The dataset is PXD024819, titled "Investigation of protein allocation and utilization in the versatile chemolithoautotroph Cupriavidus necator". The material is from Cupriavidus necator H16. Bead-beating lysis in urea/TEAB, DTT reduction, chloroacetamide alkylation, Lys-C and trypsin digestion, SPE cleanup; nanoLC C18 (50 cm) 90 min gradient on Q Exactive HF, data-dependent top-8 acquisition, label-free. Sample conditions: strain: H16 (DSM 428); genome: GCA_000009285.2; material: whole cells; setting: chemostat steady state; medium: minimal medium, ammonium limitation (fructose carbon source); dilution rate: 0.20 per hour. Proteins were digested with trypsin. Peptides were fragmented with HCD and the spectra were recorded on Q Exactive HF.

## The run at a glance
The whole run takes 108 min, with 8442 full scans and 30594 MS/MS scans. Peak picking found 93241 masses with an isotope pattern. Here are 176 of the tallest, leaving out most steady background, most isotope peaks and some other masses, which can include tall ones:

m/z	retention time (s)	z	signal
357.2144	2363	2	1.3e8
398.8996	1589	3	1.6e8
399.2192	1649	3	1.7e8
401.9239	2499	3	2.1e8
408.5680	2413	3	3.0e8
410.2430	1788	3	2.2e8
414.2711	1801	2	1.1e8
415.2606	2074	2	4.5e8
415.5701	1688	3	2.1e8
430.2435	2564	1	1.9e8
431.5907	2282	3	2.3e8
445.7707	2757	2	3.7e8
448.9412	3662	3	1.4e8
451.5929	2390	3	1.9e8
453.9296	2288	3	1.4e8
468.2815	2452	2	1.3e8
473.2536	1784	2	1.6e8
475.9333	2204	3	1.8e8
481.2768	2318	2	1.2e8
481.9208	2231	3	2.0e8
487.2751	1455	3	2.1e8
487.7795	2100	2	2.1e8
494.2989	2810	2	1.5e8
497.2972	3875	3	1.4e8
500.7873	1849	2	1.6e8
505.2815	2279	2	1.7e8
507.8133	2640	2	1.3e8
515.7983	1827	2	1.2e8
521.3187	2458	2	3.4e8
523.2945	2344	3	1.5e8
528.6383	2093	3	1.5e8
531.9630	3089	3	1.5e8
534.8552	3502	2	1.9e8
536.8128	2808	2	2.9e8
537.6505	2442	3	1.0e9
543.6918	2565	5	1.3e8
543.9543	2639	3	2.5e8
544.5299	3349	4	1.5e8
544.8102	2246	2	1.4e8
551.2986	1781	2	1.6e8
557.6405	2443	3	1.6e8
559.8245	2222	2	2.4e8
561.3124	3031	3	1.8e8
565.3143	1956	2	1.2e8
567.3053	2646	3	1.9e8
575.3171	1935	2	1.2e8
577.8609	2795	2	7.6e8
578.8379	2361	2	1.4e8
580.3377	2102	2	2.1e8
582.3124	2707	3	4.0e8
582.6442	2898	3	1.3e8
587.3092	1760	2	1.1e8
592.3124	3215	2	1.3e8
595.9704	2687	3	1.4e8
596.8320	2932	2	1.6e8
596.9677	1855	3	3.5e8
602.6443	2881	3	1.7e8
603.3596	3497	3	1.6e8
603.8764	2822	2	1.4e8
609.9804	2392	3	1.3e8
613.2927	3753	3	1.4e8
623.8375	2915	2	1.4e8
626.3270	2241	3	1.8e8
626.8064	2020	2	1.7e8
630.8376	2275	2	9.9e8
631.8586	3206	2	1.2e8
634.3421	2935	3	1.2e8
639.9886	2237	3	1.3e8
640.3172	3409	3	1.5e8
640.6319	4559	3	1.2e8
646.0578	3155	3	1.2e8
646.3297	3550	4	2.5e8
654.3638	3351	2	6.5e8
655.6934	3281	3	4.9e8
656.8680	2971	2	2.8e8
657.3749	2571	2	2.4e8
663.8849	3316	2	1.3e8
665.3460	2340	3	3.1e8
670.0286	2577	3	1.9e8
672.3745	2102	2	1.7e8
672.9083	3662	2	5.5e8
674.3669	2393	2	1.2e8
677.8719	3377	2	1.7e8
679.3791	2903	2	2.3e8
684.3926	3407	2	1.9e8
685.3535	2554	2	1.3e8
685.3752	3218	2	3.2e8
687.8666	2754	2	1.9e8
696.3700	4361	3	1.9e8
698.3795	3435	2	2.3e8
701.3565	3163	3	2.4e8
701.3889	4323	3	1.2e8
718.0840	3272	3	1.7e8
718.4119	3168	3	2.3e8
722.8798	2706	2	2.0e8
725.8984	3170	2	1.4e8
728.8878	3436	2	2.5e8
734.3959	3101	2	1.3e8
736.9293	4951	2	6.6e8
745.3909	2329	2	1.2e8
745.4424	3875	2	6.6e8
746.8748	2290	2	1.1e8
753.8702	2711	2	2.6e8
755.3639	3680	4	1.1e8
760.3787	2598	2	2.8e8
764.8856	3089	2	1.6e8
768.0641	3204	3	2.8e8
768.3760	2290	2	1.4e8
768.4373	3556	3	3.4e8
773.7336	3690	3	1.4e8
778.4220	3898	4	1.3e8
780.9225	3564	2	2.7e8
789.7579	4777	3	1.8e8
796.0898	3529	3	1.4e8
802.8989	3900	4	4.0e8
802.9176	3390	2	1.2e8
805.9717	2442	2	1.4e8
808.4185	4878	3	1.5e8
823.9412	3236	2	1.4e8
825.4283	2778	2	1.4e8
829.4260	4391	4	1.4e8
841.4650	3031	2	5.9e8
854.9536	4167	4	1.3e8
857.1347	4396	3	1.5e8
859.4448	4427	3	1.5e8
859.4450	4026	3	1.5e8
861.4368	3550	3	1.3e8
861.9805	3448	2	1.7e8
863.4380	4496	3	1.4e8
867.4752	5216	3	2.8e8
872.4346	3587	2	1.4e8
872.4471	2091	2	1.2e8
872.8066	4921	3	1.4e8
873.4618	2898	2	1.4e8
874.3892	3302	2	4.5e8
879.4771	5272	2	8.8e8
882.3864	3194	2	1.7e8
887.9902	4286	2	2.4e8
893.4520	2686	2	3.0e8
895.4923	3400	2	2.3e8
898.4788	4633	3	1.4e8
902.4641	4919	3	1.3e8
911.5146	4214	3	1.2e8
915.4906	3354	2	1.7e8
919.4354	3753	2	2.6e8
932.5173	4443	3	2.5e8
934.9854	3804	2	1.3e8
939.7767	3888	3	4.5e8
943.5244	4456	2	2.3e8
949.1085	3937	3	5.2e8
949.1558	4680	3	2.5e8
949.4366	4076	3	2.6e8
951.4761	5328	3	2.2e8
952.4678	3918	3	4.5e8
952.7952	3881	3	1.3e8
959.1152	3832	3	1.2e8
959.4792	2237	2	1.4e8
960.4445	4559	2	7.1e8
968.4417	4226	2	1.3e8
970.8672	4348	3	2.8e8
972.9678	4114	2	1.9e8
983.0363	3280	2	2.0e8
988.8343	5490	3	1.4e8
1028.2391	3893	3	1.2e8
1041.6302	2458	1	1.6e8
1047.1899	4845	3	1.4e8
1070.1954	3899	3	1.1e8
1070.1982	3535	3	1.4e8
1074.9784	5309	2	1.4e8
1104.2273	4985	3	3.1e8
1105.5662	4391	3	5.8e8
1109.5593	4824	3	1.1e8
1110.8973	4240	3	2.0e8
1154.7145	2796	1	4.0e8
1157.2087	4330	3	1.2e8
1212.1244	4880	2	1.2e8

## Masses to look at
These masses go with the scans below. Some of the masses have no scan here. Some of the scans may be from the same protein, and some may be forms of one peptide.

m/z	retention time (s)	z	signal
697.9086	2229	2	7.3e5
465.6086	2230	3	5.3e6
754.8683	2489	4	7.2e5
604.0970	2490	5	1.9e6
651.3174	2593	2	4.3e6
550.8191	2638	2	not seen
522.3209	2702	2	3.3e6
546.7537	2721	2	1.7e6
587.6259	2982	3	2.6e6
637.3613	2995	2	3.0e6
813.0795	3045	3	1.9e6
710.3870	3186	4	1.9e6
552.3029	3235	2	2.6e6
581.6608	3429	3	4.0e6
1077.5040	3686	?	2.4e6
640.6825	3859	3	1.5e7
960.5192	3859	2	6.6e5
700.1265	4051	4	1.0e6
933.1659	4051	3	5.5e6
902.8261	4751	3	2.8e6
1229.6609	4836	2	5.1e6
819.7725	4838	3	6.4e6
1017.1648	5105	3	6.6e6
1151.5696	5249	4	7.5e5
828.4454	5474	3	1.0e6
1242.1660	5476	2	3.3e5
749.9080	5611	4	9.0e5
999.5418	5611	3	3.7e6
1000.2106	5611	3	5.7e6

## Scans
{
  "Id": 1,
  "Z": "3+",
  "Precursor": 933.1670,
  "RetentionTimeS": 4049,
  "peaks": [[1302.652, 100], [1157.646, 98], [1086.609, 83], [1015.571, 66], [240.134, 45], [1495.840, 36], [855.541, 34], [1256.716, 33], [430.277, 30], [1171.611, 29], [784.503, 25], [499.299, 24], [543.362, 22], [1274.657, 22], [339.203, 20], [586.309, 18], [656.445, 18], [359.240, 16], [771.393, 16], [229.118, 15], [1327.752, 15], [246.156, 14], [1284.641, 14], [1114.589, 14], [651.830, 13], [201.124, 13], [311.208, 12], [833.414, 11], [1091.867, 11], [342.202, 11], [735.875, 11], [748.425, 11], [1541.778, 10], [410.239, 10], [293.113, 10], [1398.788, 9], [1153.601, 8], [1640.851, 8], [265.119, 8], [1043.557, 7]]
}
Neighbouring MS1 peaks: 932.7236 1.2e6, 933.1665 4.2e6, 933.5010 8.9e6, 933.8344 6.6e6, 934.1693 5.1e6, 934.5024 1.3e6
Fragment matches: {"b(12)": 1302.652, "y(11)": 1157.646, "y(10)": 1086.609, "y(9)": 1015.571, "int PAA": 240.134, "y(15)": 1495.840, "y(8)": 855.541, "y(12)": 1256.716, "y(4)": 430.277, "b(11)": 1171.611, "y(7)": 784.503, "y(5)": 543.362, "a(12)": 1274.657, "int PLAG": 339.203, "b(11)²⁺": 586.309, "y(6)": 656.445, "y(3)": 359.240, "b(15)²⁺": 771.393, "y(13)": 1327.752, "y(2)": 246.156, "b(12)-H2O": 1284.641, "b(10)": 1114.589, "b(12)²⁺": 651.830, "b(7)": 833.414, "b(14)²⁺": 735.875, "y(15)²⁺": 748.425, "b(15)": 1541.778, "int PAAVA": 410.239, "b(2)": 293.113, "y(14)": 1398.788, "b(11)-H2O": 1153.601, "b(16)": 1640.851, "a(2)": 265.119, "b(9)": 1043.557}
Leading candidate: EYVDGRLPLAGMPAAVAAC(+57.02)AQLLALAR
Estimated probability: 99%
Protein: Amidase related to nicotinamidase,Isochorismatase family (H16_A2496, Q0K8T7)

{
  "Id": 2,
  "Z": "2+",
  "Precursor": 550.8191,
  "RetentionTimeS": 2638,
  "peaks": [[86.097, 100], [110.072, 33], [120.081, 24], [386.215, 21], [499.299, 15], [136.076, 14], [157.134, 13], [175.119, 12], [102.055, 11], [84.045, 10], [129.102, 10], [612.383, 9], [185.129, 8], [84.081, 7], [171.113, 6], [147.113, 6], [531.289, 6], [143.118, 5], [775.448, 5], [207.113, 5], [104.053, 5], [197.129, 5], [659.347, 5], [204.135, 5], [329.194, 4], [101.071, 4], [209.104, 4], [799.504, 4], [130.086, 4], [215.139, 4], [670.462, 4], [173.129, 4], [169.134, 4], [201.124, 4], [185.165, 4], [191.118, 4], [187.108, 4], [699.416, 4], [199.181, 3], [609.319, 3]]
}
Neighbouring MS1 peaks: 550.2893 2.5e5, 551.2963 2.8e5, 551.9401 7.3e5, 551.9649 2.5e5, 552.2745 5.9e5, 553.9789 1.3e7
Fragment matches: {"immonium L/I": 86.097, "y(1)": 175.119, "immonium E": 102.055, "immonium E-H2O": 84.045, "y(7)": 799.504, "y(6)": 670.462}
Leading candidate: SDVEAVVLIR
Estimated probability: 50%
Alternative assignments: something unlisted, 50%
Protein: D-2-hydroxyacid dehydrogenase family protein (serA1, Q0K5F3), if the peptide is right

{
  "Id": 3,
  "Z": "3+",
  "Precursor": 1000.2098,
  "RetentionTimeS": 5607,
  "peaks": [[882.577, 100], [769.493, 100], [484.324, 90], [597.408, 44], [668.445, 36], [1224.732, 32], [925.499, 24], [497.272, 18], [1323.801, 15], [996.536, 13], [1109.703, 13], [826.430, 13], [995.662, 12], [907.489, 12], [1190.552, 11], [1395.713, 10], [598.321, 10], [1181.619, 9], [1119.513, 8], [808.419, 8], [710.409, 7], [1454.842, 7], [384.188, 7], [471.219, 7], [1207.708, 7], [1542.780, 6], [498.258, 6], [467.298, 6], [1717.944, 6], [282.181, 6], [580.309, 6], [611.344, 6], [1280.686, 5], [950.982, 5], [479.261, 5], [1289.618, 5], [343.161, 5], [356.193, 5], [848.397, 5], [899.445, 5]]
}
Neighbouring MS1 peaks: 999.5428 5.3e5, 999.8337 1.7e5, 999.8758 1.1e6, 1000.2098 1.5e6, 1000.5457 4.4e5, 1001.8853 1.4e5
Fragment matches: {"y(8)": 882.577, "y(7)": 769.493, "y(4)": 484.324, "y(5)": 597.408, "y(6)": 668.445, "y(11)": 1224.732, "b(10)": 925.499, "b(6)": 497.272, "y(12)": 1323.801, "b(11)": 996.536, "y(10)": 1109.703, "b(9)": 826.430, "y(9)": 995.662, "b(10)-H2O": 907.489, "b(15)": 1395.713, "b(7)": 598.321, "b(13)": 1181.619, "b(9)-H2O": 808.419, "y(13)": 1454.842, "b(5)": 384.188, "y(11)-NH3": 1207.708, "b(16)": 1542.780, "int PALTD": 498.258, "y(4)-NH3": 467.298, "int PAL": 282.181, "b(7)-H2O": 580.309, "int PALTDL": 611.344, "b(14)": 1280.686, "b(6)-H2O": 479.261, "int QVD": 343.161, "a(5)": 356.193}
Leading candidate: GASPALTDLVAGQVDFMVDNLITALPLVR selected as M+2
Estimated probability: 99%
Protein: Probable extra-cytoplasmic solute receptor (H16_A2153, Q0K9S1)

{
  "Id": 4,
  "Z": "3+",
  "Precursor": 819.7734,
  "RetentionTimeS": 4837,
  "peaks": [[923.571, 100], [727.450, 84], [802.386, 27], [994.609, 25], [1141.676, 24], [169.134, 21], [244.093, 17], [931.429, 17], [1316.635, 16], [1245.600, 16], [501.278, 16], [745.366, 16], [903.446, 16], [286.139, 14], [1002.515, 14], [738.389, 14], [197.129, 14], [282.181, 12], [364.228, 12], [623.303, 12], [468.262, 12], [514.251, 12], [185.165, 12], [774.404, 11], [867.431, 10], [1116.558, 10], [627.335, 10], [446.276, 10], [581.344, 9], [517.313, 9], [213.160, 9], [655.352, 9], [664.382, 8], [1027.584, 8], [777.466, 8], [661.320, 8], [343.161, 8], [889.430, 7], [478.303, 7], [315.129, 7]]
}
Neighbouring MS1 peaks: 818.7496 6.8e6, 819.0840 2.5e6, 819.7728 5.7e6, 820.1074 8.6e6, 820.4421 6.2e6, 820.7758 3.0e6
Fragment matches: {"y(8)": 923.571, "y(6)": 727.450, "y(9)": 994.609, "y(10)": 1141.676, "int PV-CO": 169.134, "int NE": 244.093, "b(12)": 1316.635, "b(11)": 1245.600, "b(8)": 903.446, "b(3)": 286.139, "b(9)": 1002.515, "int PV": 197.129, "int PLA": 282.181, "y(6)²⁺": 364.228, "int PLAW": 468.262, "b(5)": 514.251, "b(7)": 774.404, "b(10)": 1116.558, "b(6)": 627.335, "y(3)": 446.276, "int PLAWL": 581.344, "y(4)": 517.313, "int PVPLAW": 664.382, "int EVN": 343.161, "int PVPLA": 478.303, "int NEA": 315.129}
Leading candidate: IGDIDLFEVNEAFAPVPLAWLK
Estimated probability: 99%
Protein: Acetyl-CoA C-acyltransferase (H16_B0759, Q0K368)
Probably co-isolated: VLSMVDGVLLLVDAVEGPM(+15.99)PQTR, charge 3, m/z 819.10; its peaks: b(2) 213.160, y(4) 501.278, y(6) 745.366, y(7) 802.386, y(8) 931.429, b(10) 1027.584

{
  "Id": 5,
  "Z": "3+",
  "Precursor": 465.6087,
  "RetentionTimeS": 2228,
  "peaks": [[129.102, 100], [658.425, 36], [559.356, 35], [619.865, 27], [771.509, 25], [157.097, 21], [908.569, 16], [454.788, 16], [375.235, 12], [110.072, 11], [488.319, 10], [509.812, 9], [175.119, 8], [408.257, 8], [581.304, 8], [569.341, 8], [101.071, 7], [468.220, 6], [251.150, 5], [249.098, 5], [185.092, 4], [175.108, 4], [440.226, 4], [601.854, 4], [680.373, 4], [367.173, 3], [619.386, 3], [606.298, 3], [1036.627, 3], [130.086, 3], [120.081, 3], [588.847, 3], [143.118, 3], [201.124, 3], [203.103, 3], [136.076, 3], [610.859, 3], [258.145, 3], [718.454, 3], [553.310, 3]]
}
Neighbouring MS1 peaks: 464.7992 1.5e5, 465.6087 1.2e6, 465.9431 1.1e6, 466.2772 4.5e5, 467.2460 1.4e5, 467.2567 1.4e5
Fragment matches: {"a(2)": 129.102, "y(6)": 658.425, "y(5)": 559.356, "y(11)²⁺": 619.865, "y(7)": 771.509, "b(2)": 157.097, "y(8)": 908.569, "y(8)²⁺": 454.788, "y(3)": 375.235, "immonium H": 110.072, "y(4)": 488.319, "y(9)-H2O²⁺": 509.812, "y(1)": 175.119, "y(10)²⁺": 569.341, "immonium Q": 101.071, "int TTQH": 468.220, "int HL": 251.150, "int TT-H2O": 185.092, "int TT-CO": 175.108, "b(12)-H2O²⁺": 601.854, "int TQH": 367.173, "b(6)-H2O": 606.298, "y(9)": 1036.627, "int VT": 201.124, "int TT": 203.103, "b(12)²⁺": 610.859, "b(3)": 258.145}
Leading candidate: GVTTQHLVALSLR
Estimated probability: 99%
Protein: CpaF family protein (trbB, Q7WWY3)

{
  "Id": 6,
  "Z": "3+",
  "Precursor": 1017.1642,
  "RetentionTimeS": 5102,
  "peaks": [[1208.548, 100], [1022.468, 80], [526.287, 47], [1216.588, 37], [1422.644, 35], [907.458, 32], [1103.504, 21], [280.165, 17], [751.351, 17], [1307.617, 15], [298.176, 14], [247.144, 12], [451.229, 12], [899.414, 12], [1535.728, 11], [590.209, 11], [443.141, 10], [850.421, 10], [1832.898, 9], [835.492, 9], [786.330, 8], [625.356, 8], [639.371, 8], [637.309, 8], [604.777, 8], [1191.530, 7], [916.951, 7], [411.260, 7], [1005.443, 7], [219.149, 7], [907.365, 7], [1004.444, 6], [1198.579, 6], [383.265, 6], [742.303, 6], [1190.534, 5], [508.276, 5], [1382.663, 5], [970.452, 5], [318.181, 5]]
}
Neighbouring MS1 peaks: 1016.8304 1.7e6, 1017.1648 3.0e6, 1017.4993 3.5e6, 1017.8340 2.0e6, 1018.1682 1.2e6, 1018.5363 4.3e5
Fragment matches: no ion series assigned
Leading candidate: no reliable match

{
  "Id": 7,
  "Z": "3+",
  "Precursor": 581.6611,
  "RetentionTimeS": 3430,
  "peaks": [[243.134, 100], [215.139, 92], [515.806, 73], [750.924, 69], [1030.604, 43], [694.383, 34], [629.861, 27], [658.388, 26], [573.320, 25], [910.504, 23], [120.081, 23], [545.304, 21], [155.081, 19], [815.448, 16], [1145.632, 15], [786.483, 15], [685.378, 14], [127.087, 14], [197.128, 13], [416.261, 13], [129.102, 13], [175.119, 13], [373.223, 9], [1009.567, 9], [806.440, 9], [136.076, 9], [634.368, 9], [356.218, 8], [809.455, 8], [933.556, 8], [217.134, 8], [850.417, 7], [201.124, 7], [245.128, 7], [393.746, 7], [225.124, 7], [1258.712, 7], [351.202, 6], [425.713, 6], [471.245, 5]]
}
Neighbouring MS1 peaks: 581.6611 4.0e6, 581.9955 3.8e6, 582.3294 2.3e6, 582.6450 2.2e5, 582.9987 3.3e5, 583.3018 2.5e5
Fragment matches: {"b(2)": 243.134, "a(2)": 215.139, "y(9)²⁺": 515.806, "y(13)²⁺": 750.924, "y(9)": 1030.604, "y(12)²⁺": 694.383, "y(11)²⁺": 629.861, "y(6)": 658.388, "y(10)²⁺": 573.320, "immonium F": 120.081, "y(5)": 545.304, "y(14)²⁺": 815.448, "y(10)": 1145.632, "y(7)": 786.483, "y(12)-H2O²⁺": 685.378, "y(4)": 416.261, "y(1)": 175.119, "int PFK": 373.223, "y(14)-H2O²⁺": 806.440, "b(3)": 356.218, "y(8)": 933.556, "int PF-CO": 217.134, "int PF": 245.128, "y(7)²⁺": 393.746, "b(2)-H2O": 225.124, "y(11)": 1258.712, "int IEID": 471.245}
Leading candidate: LEIEIDPFKIEGAIR
Estimated probability: 99%
Protein: CpaF family protein (trbB, Q7WWY3)

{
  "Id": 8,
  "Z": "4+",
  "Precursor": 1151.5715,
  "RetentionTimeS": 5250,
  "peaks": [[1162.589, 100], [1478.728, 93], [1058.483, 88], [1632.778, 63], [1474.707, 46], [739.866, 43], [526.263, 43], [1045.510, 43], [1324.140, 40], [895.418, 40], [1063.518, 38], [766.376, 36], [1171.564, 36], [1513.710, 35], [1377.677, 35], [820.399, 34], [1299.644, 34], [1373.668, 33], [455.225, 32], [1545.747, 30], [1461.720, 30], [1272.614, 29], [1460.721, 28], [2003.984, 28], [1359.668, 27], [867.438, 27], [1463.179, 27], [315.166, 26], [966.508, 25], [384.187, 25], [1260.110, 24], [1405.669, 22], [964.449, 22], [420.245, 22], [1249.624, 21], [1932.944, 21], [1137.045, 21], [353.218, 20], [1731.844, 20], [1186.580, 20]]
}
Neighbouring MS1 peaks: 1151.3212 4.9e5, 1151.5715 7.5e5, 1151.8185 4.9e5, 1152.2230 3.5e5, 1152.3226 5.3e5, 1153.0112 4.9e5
Fragment matches: no ion series assigned
Leading candidate: unidentified

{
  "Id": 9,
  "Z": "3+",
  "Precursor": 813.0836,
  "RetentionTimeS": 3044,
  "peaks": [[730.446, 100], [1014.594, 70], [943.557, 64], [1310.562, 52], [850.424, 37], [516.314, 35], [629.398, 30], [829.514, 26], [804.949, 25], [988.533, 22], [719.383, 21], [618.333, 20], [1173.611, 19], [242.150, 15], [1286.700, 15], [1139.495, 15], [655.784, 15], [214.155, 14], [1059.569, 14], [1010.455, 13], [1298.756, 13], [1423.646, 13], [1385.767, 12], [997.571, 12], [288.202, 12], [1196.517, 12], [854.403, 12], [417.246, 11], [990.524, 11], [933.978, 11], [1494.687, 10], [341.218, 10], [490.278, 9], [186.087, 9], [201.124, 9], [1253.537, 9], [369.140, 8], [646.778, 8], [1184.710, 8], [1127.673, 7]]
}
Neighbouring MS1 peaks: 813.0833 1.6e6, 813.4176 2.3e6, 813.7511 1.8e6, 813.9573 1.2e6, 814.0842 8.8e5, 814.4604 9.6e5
Fragment matches: {"y(6)": 730.446, "y(9)": 1014.594, "y(8)": 943.557, "b(12)": 1310.562, "b(7)": 850.424, "y(4)": 516.314, "y(5)": 629.398, "y(7)": 829.514, "b(6)": 719.383, "b(5)": 618.333, "b(9)": 1139.495, "b(12)²⁺": 655.784, "b(8)": 1010.455, "b(13)": 1423.646, "y(9)-NH3": 997.571, "y(2)": 288.202, "b(10)": 1196.517, "b(16)²⁺": 854.403, "y(3)": 417.246, "b(14)": 1494.687, "b(4)": 490.278, "int AN": 186.087, "int VT": 201.124, "b(11)": 1253.537, "b(12)-H2O²⁺": 646.778, "y(11)": 1184.710, "y(10)": 1127.673}
Leading candidate: RYGLQTMC(+57.02)EGGGLANVTIVERL
Estimated probability: 99%
Protein: Acetyl-CoA C-acyltransferase (H16_B0759, Q0K368)
Probably co-isolated: QIVLNAGEEASVVVAK, charge 2, m/z 813.96; its peaks: b(2) 242.150, b(3) 341.218, y(10) 988.533, y(11) 1059.569, y(12) 1173.611, y(13) 1286.700, y(14) 1385.767

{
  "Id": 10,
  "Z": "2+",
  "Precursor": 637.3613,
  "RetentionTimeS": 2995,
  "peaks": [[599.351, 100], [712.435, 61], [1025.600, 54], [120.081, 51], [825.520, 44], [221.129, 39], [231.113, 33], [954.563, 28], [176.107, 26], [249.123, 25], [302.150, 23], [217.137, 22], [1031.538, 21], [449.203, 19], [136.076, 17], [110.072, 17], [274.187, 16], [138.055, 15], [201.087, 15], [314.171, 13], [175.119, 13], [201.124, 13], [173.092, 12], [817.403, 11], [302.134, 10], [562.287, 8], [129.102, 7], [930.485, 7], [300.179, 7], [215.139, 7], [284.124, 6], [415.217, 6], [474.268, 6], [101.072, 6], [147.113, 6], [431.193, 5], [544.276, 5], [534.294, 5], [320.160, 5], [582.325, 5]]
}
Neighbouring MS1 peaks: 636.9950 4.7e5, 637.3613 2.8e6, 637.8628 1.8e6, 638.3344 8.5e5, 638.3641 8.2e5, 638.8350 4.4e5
Fragment matches: {"y(5)": 599.351, "y(6)": 712.435, "y(9)": 1025.600, "immonium F": 120.081, "y(7)": 825.520, "a(2)": 221.129, "b(2)-H2O": 231.113, "y(8)": 954.563, "b(2)": 249.123, "b(3)-H2O": 302.150, "b(4)": 449.203, "y(2)": 274.187, "int AE": 201.087, "int AEI": 314.171, "y(1)": 175.119, "int TA": 173.092, "int TAE": 302.134, "b(5)": 562.287, "y(5)²⁺": 300.179, "int TAE-H2O": 284.124, "int TAEI": 415.217, "b(4)-H2O": 431.193, "b(5)-H2O": 544.276, "a(5)": 534.294, "b(3)": 320.160, "y(5)-NH3": 582.325}
Leading candidate: FTAEILPVEVR
Estimated probability: 99%
Protein: Acetyl-CoA C-acyltransferase (H16_B0759, Q0K368)
Probably co-isolated: MITLEVDLGER, charge 2, m/z 638.33; its peaks: y(4) 474.268, y(7) 817.403, y(8) 930.485, y(9) 1031.538

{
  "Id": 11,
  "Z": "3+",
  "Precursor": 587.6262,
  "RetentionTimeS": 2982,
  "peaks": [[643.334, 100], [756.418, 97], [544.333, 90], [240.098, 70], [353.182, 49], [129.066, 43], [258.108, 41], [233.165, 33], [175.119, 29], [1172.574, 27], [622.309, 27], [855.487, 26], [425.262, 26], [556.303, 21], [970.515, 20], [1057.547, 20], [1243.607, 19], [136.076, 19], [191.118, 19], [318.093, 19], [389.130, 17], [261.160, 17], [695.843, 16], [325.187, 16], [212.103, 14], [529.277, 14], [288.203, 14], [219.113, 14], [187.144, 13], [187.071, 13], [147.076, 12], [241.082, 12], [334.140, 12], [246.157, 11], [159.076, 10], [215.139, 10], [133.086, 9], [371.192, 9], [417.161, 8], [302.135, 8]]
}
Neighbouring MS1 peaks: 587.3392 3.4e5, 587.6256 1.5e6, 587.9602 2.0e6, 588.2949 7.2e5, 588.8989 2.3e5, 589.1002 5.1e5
Fragment matches: {"y(5)": 643.334, "y(6)": 756.418, "b(2)-H2O": 240.098, "b(3)-H2O": 353.182, "b(2)": 258.108, "int LF-CO": 233.165, "y(1)": 175.119, "y(10)": 1172.574, "y(11)²⁺": 622.309, "y(7)": 855.487, "y(3)": 425.262, "y(4)": 556.303, "y(8)": 970.515, "y(9)": 1057.547, "y(11)": 1243.607, "int FA-CO": 191.118, "int DSD": 318.093, "int ADSD": 389.130, "int LF": 261.160, "y(12)²⁺": 695.843, "y(9)²⁺": 529.277, "y(2)": 288.203, "int FA": 219.113, "int AD": 187.071, "b(2)-NH3": 241.082, "int FAD": 334.140, "int AD-CO": 159.076, "b(3)": 371.192, "int DSDV": 417.161, "int SDV": 302.135}
Leading candidate: EQLFADSDVLSMHLR
Estimated probability: 99%
Protein: D-2-hydroxyacid dehydrogenase family protein (serA1, Q0K5F3)

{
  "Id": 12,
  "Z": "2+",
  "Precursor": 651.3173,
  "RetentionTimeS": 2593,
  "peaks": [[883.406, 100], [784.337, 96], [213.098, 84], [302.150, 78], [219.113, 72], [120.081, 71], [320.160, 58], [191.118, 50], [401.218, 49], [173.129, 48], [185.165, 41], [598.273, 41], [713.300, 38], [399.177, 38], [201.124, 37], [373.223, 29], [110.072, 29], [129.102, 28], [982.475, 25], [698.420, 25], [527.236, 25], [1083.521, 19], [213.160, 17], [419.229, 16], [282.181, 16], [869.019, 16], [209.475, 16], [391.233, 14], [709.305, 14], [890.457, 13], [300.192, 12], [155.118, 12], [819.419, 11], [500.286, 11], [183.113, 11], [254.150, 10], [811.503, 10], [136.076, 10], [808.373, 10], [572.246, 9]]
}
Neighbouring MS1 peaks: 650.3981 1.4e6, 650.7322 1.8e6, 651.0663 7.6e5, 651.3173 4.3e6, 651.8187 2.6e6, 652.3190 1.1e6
Fragment matches: {"y(9)": 883.406, "y(8)": 784.337, "y(2)": 213.098, "b(3)-H2O": 302.150, "b(2)": 219.113, "immonium F": 120.081, "b(3)": 320.160, "a(2)": 191.118, "b(4)-H2O": 401.218, "int TV-CO": 173.129, "y(6)": 598.273, "y(7)": 713.300, "y(3)": 399.177, "int TV": 201.124, "immonium H": 110.072, "y(10)": 982.475, "y(5)": 527.236, "y(11)": 1083.521, "b(4)": 419.229, "int TVV-H2O": 282.181, "a(4)": 391.233, "int TVV": 300.192, "b(5)-H2O": 500.286, "int TV-H2O": 183.113}
Leading candidate: FATVVADAGAWHG
Estimated probability: 99%
Protein: Amidase related to nicotinamidase,Isochorismatase family (H16_A2496, Q0K8T7)

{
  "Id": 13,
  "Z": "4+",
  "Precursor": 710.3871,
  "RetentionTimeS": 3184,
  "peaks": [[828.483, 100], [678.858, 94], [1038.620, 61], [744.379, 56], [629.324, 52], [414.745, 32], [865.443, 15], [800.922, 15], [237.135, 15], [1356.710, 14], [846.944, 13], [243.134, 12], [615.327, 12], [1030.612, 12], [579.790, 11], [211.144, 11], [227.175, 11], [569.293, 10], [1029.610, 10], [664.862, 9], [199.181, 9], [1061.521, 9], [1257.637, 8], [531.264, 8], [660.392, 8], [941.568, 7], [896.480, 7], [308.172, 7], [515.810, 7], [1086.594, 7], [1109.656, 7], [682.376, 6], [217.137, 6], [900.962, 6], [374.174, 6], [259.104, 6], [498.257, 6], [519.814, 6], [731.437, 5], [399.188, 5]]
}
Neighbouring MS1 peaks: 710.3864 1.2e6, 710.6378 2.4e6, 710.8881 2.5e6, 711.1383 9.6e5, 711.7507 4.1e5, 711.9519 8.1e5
Fragment matches: {"y(8)": 828.483, "b(13)²⁺": 678.858, "y(10)": 1038.620, "b(14)²⁺": 744.379, "b(12)²⁺": 629.324, "y(8)²⁺": 414.745, "b(16)²⁺": 865.443, "b(15)²⁺": 800.922, "b(2)": 237.135, "b(13)": 1356.710, "int LE": 243.134, "b(11)²⁺": 579.790, "int PL": 211.144, "int PATEVA": 569.293, "b(10)": 1061.521, "b(12)": 1257.637, "b(10)²⁺": 531.264, "y(6)": 660.392, "y(9)": 941.568, "b(3)": 308.172, "y(11)": 1109.656, "b(17)²⁺": 900.962, "int MLE": 374.174, "int PATEV": 498.257, "y(10)²⁺": 519.814, "y(7)": 731.437, "int PATE": 399.188}
Leading candidate: VHAMTVIGHDPVVMLEAPLPATEVALK
Estimated probability: 99%
Protein: Acetyl-CoA C-acyltransferase (H16_B0759, Q0K368)

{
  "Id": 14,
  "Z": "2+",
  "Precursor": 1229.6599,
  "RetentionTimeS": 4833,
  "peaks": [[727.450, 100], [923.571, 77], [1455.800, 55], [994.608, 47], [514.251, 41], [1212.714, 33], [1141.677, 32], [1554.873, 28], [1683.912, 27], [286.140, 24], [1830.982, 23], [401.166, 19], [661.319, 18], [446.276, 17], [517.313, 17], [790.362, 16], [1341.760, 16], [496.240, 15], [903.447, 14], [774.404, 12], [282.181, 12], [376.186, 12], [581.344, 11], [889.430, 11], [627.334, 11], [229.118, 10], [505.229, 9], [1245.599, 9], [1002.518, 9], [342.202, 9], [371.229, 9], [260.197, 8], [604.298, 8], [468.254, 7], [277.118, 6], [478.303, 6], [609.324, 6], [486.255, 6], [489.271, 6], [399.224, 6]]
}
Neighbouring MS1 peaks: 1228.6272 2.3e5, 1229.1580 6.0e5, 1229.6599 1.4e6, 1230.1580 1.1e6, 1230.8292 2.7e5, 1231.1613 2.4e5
Fragment matches: {"y(6)": 727.450, "y(8)": 923.571, "y(13)": 1455.800, "y(9)": 994.608, "b(5)": 514.251, "y(11)": 1212.714, "y(10)": 1141.677, "y(14)": 1554.873, "y(15)": 1683.912, "b(3)": 286.140, "y(16)": 1830.982, "int GDID": 401.166, "y(3)": 446.276, "y(4)": 517.313, "y(12)": 1341.760, "b(5)-H2O": 496.240, "b(8)": 903.447, "b(7)": 774.404, "int PLA": 282.181, "int DLF": 376.186, "int PLAWL": 581.344, "b(6)": 627.334, "int DI": 229.118, "int DLFE": 505.229, "b(11)": 1245.599, "b(9)": 1002.518, "int IDL": 342.202, "a(4)": 371.229, "y(2)": 260.197, "int FE": 277.118, "int PVPLA": 478.303, "b(6)-H2O": 609.324, "a(5)": 486.255, "int IDLF": 489.271, "b(4)": 399.224}
Leading candidate: IGDIDLFEVNEAFAPVPLAWLK selected as M+1
Estimated probability: 99%
Protein: Acetyl-CoA C-acyltransferase (H16_B0759, Q0K368)

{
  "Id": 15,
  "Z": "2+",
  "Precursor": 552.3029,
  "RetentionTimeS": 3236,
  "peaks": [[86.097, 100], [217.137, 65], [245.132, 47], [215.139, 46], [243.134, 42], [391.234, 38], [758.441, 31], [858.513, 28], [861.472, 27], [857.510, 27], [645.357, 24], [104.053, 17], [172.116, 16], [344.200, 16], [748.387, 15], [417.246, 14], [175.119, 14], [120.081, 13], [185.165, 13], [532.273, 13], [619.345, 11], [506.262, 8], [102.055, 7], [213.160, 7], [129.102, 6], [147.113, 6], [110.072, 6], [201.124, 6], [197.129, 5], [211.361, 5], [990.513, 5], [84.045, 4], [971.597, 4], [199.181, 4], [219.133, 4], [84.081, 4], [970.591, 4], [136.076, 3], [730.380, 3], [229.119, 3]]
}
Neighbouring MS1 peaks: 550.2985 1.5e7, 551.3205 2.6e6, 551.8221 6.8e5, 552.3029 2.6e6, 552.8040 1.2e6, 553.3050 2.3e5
Against scan 7, the neutral mass is about 639.37 Da lighter. The peaks in common include scan 7's b(2). Moved by the same mass: that scan's y(7) to 147.113 (y(1) here), y(9) to 391.234 (y(3) here), y(10) to 506.262 (y(4) here), y(11) to 619.345 (y(5) here).
Fragment matches: {"immonium L/I": 86.097, "a(2)": 215.139, "b(2)": 243.134, "y(3)": 391.234, "y(7)": 861.472, "y(6)": 748.387, "immonium F": 120.081, "y(5)": 619.345, "y(4)": 506.262, "immonium E": 102.055, "y(1)-H2O": 129.102, "y(1)": 147.113, "int ID-CO": 201.124, "y(8)": 990.513, "immonium E-H2O": 84.045, "immonium K-NH3": 84.081, "y(6)-H2O": 730.380, "int ID": 229.119}
Leading candidate: LEIEIDPFK
Estimated probability: 99%
Protein: CpaF family protein (trbB, Q7WWY3)

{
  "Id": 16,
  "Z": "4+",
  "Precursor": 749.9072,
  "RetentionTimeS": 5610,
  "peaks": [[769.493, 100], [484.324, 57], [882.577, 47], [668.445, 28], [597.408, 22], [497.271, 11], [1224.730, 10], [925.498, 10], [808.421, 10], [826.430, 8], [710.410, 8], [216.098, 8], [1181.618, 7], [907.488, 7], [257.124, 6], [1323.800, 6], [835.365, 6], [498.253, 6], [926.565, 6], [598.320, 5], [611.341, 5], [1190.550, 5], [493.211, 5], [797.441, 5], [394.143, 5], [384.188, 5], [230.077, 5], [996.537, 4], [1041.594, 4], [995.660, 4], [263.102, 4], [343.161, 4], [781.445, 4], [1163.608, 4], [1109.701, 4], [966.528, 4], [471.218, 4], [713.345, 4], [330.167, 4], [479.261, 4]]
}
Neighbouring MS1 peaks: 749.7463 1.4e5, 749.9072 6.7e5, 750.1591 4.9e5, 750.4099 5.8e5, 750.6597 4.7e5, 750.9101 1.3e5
Fragment matches: {"y(7)": 769.493, "y(4)": 484.324, "y(8)": 882.577, "y(6)": 668.445, "y(5)": 597.408, "b(6)": 497.271, "y(11)": 1224.730, "b(10)": 925.498, "b(9)-H2O": 808.421, "b(9)": 826.430, "b(3)": 216.098, "b(13)": 1181.618, "b(10)-H2O": 907.488, "int AGQ": 257.124, "y(12)": 1323.800, "int PALTD": 498.253, "b(7)": 598.320, "int PALTDL": 611.341, "int VDFM": 493.211, "int DFM": 394.143, "b(5)": 384.188, "int DN": 230.077, "b(11)": 996.537, "y(9)": 995.660, "int DF": 263.102, "int QVD": 343.161, "b(13)-H2O": 1163.608, "y(10)": 1109.701, "b(8)": 713.345, "int LTD": 330.167, "b(6)-H2O": 479.261}
Leading candidate: GASPALTDLVAGQVDFMVDNLITALPLVR
Estimated probability: 99%
Protein: Probable extra-cytoplasmic solute receptor (H16_A2153, Q0K9S1)

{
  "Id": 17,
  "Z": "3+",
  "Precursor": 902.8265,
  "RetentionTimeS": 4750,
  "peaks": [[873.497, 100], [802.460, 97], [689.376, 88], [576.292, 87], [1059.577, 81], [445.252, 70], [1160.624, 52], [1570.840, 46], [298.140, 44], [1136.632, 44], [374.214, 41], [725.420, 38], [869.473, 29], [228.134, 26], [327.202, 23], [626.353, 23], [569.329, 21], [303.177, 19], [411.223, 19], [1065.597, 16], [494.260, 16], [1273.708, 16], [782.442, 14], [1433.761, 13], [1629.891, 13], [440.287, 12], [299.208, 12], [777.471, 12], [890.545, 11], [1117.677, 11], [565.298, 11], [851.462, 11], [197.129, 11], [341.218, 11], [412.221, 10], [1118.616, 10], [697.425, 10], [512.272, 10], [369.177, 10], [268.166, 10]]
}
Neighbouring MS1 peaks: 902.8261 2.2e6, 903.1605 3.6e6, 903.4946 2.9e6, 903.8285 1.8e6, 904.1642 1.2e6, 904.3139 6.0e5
Fragment matches: {"y(8)": 873.497, "y(7)": 802.460, "y(6)": 689.376, "y(5)": 576.292, "y(9)": 1059.577, "y(4)": 445.252, "y(10)": 1160.624, "y(14)": 1570.840, "int PAE": 298.140, "b(13)": 1136.632, "y(3)": 374.214, "b(8)": 725.420, "b(10)": 869.473, "b(3)": 228.134, "b(4)": 327.202, "b(7)": 626.353, "b(6)": 569.329, "y(2)": 303.177, "int PAEL": 411.223, "b(12)": 1065.597, "y(11)": 1273.708, "b(9)": 782.442, "b(16)": 1433.761, "b(18)-H2O": 1629.891, "b(5)": 440.287, "a(4)": 299.208, "int PVAPAE": 565.298, "b(10)-H2O": 851.462, "int PV": 197.129, "b(13)-H2O": 1118.616, "a(8)": 697.425, "int PAELT": 512.272, "int APAE": 369.177, "int PVA": 268.166}
Leading candidate: GVAVLEGVGSPVAPAELTWALIMAAQR
Estimated probability: 99%
Protein: D-2-hydroxyacid dehydrogenase family protein (serA1, Q0K5F3)

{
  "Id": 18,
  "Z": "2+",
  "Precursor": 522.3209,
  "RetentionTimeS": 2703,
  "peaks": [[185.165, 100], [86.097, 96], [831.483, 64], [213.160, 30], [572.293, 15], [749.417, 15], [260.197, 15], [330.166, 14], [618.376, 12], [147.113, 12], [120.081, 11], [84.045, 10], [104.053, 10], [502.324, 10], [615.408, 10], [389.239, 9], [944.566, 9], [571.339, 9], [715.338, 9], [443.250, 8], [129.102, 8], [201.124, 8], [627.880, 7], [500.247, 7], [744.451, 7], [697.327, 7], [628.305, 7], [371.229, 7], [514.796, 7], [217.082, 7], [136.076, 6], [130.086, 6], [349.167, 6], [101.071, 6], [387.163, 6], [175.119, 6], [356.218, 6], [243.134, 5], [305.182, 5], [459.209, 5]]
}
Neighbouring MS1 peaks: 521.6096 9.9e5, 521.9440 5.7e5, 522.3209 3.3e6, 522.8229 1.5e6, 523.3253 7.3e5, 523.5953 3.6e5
Fragment matches: {"a(2)": 185.165, "immonium L/I": 86.097, "y(7)": 831.483, "b(2)": 213.160, "y(2)": 260.197, "int LSE": 330.166, "y(1)": 147.113, "immonium E-H2O": 84.045, "y(4)": 502.324, "y(5)": 615.408, "y(3)": 389.239, "y(8)": 944.566, "int LSEI": 443.250, "y(1)-H2O": 129.102, "int LS": 201.124, "y(6)": 744.451, "y(3)-H2O": 371.229, "int SE": 217.082, "y(1)-NH3": 130.086, "int EII": 356.218, "int EI": 243.134}
Leading candidate: VLSEIIEIK
Estimated probability: 99%
Protein: CpaF family protein (trbB, Q7WWY3)

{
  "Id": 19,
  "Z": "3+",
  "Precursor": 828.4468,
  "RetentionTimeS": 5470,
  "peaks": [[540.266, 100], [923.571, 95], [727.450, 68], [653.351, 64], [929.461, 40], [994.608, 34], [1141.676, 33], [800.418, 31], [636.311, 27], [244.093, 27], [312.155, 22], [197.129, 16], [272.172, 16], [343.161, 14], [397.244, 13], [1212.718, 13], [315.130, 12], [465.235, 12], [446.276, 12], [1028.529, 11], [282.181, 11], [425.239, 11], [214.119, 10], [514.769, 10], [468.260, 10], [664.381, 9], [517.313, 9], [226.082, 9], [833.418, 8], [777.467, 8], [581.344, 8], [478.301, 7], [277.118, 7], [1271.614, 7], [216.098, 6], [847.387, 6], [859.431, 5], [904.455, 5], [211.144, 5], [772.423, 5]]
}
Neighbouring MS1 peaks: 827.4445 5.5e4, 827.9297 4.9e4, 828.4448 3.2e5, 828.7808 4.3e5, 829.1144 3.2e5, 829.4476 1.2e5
Compared with scan 4, this peptide measures about 26.02 Da heavier. Shared peaks include scan 4's y(3), y(4), y(6), y(8), y(9) and y(10). Moved by the same mass: that scan's b(3) to 312.155, b(5) to 540.266, b(6) to 653.351, b(7) to 800.418, b(8) to 929.461.
Fragment matches: {"b(5)": 540.266, "y(8)": 923.571, "y(6)": 727.450, "b(6)": 653.351, "b(8)": 929.461, "y(9)": 994.608, "y(10)": 1141.676, "b(7)": 800.418, "int NE": 244.093, "b(3)": 312.155, "b(2)": 197.129, "int EVN": 343.161, "a(4)": 397.244, "y(11)": 1212.718, "int NEA": 315.130, "y(3)": 446.276, "b(9)": 1028.529, "int PLA": 282.181, "b(4)": 425.239, "int VN": 214.119, "int PLAW": 468.260, "int PVPLAW": 664.381, "y(4)": 517.313, "int NE-H2O": 226.082, "int PLAWL": 581.344, "int PVPLA": 478.301, "int FE": 277.118, "b(11)": 1271.614, "int NE-CO": 216.098, "int PL": 211.144, "a(7)": 772.423}
Leading candidate: (+26.02)-IGDIDLFEVNEAFAPVPLAWLK
Estimated probability: 90%
Protein: Acetyl-CoA C-acyltransferase (H16_B0759, Q0K368)

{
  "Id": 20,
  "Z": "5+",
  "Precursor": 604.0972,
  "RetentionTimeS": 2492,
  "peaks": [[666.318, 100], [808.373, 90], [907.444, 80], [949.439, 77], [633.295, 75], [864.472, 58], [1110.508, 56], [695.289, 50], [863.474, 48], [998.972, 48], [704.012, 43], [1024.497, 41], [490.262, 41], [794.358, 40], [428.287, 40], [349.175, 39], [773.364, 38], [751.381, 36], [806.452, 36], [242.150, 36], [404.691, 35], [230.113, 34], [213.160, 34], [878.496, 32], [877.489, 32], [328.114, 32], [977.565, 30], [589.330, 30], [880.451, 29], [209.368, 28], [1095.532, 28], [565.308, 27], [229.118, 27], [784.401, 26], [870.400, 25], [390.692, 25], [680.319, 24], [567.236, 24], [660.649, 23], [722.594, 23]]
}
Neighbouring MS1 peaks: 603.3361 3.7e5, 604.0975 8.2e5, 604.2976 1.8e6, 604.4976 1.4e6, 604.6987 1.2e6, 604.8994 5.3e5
Fragment matches: {"y(18)³⁺": 666.318, "b(7)": 808.373, "b(8)": 907.444, "y(17)²⁺": 949.439, "y(17)³⁺": 633.295, "y(7)": 864.472, "y(18)²⁺": 998.972, "y(19)³⁺": 704.012, "y(8)": 1024.497, "y(4)": 428.287, "y(13)²⁺": 773.364, "y(6)": 751.381, "b(3)": 242.150, "b(7)²⁺": 404.691, "int VI": 213.160, "y(9)": 1095.532, "y(15)²⁺": 870.400, "b(6)": 680.319, "int HDWQ": 567.236}
Leading candidate: IGAHDWQVIVGTGHSPEHAC(+57.02)LYC(+57.02)PALK
Estimated probability: 99%
Protein: MBL fold metallo-hydrolase (H16_B1182, Q0K201)

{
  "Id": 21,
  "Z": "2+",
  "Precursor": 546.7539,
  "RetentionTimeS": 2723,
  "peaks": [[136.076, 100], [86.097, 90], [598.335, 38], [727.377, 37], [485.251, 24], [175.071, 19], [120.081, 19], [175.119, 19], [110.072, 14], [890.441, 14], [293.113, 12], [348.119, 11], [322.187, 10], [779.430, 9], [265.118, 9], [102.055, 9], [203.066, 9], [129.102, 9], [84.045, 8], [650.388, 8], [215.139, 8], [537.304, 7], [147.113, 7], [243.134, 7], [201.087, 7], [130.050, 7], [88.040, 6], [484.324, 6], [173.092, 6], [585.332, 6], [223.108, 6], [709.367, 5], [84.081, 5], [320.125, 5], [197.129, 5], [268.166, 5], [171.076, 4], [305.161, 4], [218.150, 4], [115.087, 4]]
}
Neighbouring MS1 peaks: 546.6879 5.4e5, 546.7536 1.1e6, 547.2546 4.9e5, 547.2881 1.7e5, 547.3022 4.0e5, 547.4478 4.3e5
Fragment matches: {"immonium Y": 136.076, "immonium L/I": 86.097, "y(4)": 598.335, "y(5)": 727.377, "y(3)": 485.251, "a(2)": 175.071, "immonium F": 120.081, "y(1)": 175.119, "y(6)": 890.441, "int YE": 293.113, "b(3)-H2O": 348.119, "y(2)": 322.187, "int YE-CO": 265.118, "immonium E": 102.055, "b(2)": 203.066, "immonium E-H2O": 84.045, "int EL-CO": 215.139, "int EL": 243.134, "a(1)": 88.040, "y(5)-H2O": 709.367, "y(2)-NH3": 305.161}
Leading candidate: DSYELYFR
Estimated probability: 99%
Protein: D-2-hydroxyacid dehydrogenase family protein (serA1, Q0K5F3)

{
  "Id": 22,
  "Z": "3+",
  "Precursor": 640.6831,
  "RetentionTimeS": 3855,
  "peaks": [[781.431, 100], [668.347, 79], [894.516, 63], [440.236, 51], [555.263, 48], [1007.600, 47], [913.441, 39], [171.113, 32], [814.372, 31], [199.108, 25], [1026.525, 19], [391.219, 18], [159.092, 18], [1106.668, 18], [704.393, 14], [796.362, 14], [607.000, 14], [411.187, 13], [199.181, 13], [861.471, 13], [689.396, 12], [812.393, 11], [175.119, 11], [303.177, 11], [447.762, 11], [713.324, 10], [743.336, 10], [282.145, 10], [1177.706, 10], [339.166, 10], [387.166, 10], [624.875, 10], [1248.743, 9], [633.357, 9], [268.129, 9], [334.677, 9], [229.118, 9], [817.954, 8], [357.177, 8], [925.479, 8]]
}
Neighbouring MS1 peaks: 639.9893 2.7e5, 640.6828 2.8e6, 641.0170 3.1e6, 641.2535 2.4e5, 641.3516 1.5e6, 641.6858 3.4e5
Fragment matches: {"y(6)": 781.431, "y(5)": 668.347, "y(7)": 894.516, "y(3)": 440.236, "y(4)": 555.263, "y(8)": 1007.600, "b(9)": 913.441, "a(2)": 171.113, "b(8)": 814.372, "b(2)": 199.108, "b(10)": 1026.525, "y(6)²⁺": 391.219, "immonium W": 159.092, "y(9)": 1106.668, "b(8)-H2O": 796.362, "y(16)³⁺": 607.000, "y(15)²⁺": 861.471, "y(12)²⁺": 689.396, "y(1)": 175.119, "y(2)": 303.177, "y(7)²⁺": 447.762, "b(7)": 743.336, "y(10)": 1177.706, "b(4)-H2O": 339.166, "int AWE": 387.166, "y(11)²⁺": 624.875, "y(11)": 1248.743, "b(3)-H2O": 268.129, "y(5)²⁺": 334.677, "int ID": 229.118, "y(14)²⁺": 817.954, "b(4)": 357.177}
Leading candidate: TPSAWEAAVLILIDHQR
Estimated probability: 99%
Protein: Amidase related to nicotinamidase,Isochorismatase family (H16_A2496, Q0K8T7)

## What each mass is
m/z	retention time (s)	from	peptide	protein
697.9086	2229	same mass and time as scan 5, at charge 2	GVTTQHLVALSLR	trbB
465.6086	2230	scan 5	GVTTQHLVALSLR	trbB
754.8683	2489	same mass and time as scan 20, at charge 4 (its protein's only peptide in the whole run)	IGAHDWQVIVGTGHSPEHAC(+57.02)LYC(+57.02)PALK	MBL fold metallo-hydrolase (Q0K201) (rests on one peptide)
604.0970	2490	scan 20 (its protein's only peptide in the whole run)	IGAHDWQVIVGTGHSPEHAC(+57.02)LYC(+57.02)PALK	MBL fold metallo-hydrolase (Q0K201) (rests on one peptide)
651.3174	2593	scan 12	FATVVADAGAWHG	Amidase related to nicotinamidase,Isochorismatase family (Q0K8T7)
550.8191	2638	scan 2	SDVEAVVLIR (uncertain)	serA1, if the peptide is right
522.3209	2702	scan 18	VLSEIIEIK	trbB
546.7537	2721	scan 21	DSYELYFR	serA1
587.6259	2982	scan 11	EQLFADSDVLSMHLR	serA1
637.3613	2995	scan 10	FTAEILPVEVR	Acetyl-CoA C-acyltransferase (Q0K368)
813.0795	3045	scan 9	RYGLQTMC(+57.02)EGGGLANVTIVERL	Acetyl-CoA C-acyltransferase (Q0K368)
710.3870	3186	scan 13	VHAMTVIGHDPVVMLEAPLPATEVALK	Acetyl-CoA C-acyltransferase (Q0K368)
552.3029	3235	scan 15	LEIEIDPFK	trbB
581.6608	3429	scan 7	LEIEIDPFKIEGAIR	trbB
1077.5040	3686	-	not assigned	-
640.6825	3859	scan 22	TPSAWEAAVLILIDHQR	Amidase related to nicotinamidase,Isochorismatase family (Q0K8T7)
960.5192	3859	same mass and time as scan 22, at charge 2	TPSAWEAAVLILIDHQR	Amidase related to nicotinamidase,Isochorismatase family (Q0K8T7)
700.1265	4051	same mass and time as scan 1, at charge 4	EYVDGRLPLAGMPAAVAAC(+57.02)AQLLALAR	Amidase related to nicotinamidase,Isochorismatase family (Q0K8T7)
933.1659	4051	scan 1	EYVDGRLPLAGMPAAVAAC(+57.02)AQLLALAR	Amidase related to nicotinamidase,Isochorismatase family (Q0K8T7)
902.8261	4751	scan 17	GVAVLEGVGSPVAPAELTWALIMAAQR	serA1
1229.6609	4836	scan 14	IGDIDLFEVNEAFAPVPLAWLK selected as M+1	Acetyl-CoA C-acyltransferase (Q0K368)
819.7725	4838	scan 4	IGDIDLFEVNEAFAPVPLAWLK	Acetyl-CoA C-acyltransferase (Q0K368)
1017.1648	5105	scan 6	not assigned	-
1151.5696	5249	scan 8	not assigned	-
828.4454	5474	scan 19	(+26.02)-IGDIDLFEVNEAFAPVPLAWLK	Acetyl-CoA C-acyltransferase (Q0K368)
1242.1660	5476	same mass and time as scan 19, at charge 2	(+26.02)-IGDIDLFEVNEAFAPVPLAWLK	Acetyl-CoA C-acyltransferase (Q0K368)
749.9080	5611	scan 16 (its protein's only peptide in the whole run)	GASPALTDLVAGQVDFMVDNLITALPLVR	Probable extra-cytoplasmic solute receptor (Q0K9S1) (rests on one peptide)
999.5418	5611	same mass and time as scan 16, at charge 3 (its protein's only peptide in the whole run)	GASPALTDLVAGQVDFMVDNLITALPLVR	Probable extra-cytoplasmic solute receptor (Q0K9S1) (rests on one peptide)
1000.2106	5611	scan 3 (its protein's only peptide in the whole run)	GASPALTDLVAGQVDFMVDNLITALPLVR selected as M+2	Probable extra-cytoplasmic solute receptor (Q0K9S1) (rests on one peptide)

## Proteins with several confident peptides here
- Scans 1, 12 and 22: 3 peptides of Amidase related to nicotinamidase,Isochorismatase family (H16_A2496, Q0K8T7). These scans cover residues 16-59 and 189-201 of its 201 residues.
- Scans 4, 9, 10, 13, 14 and 19: 4 peptides of Acetyl-CoA C-acyltransferase (H16_B0759, Q0K368). These scans cover residues 193-203, 274-300, 306-327 and 370-391 of its 391 residues.
- Scans 5, 7, 15 and 18: 4 peptides of CpaF family protein (trbB, Q7WWY3). These scans cover residues 62-76, 229-241 and 328-336 of its 349 residues.
- Scans 11, 17 and 21: 3 peptides of D-2-hydroxyacid dehydrogenase family protein (serA1, Q0K5F3). These scans cover residues 96-122, 208-222 and 305-312 of its 341 residues. Scan 2 may belong here too.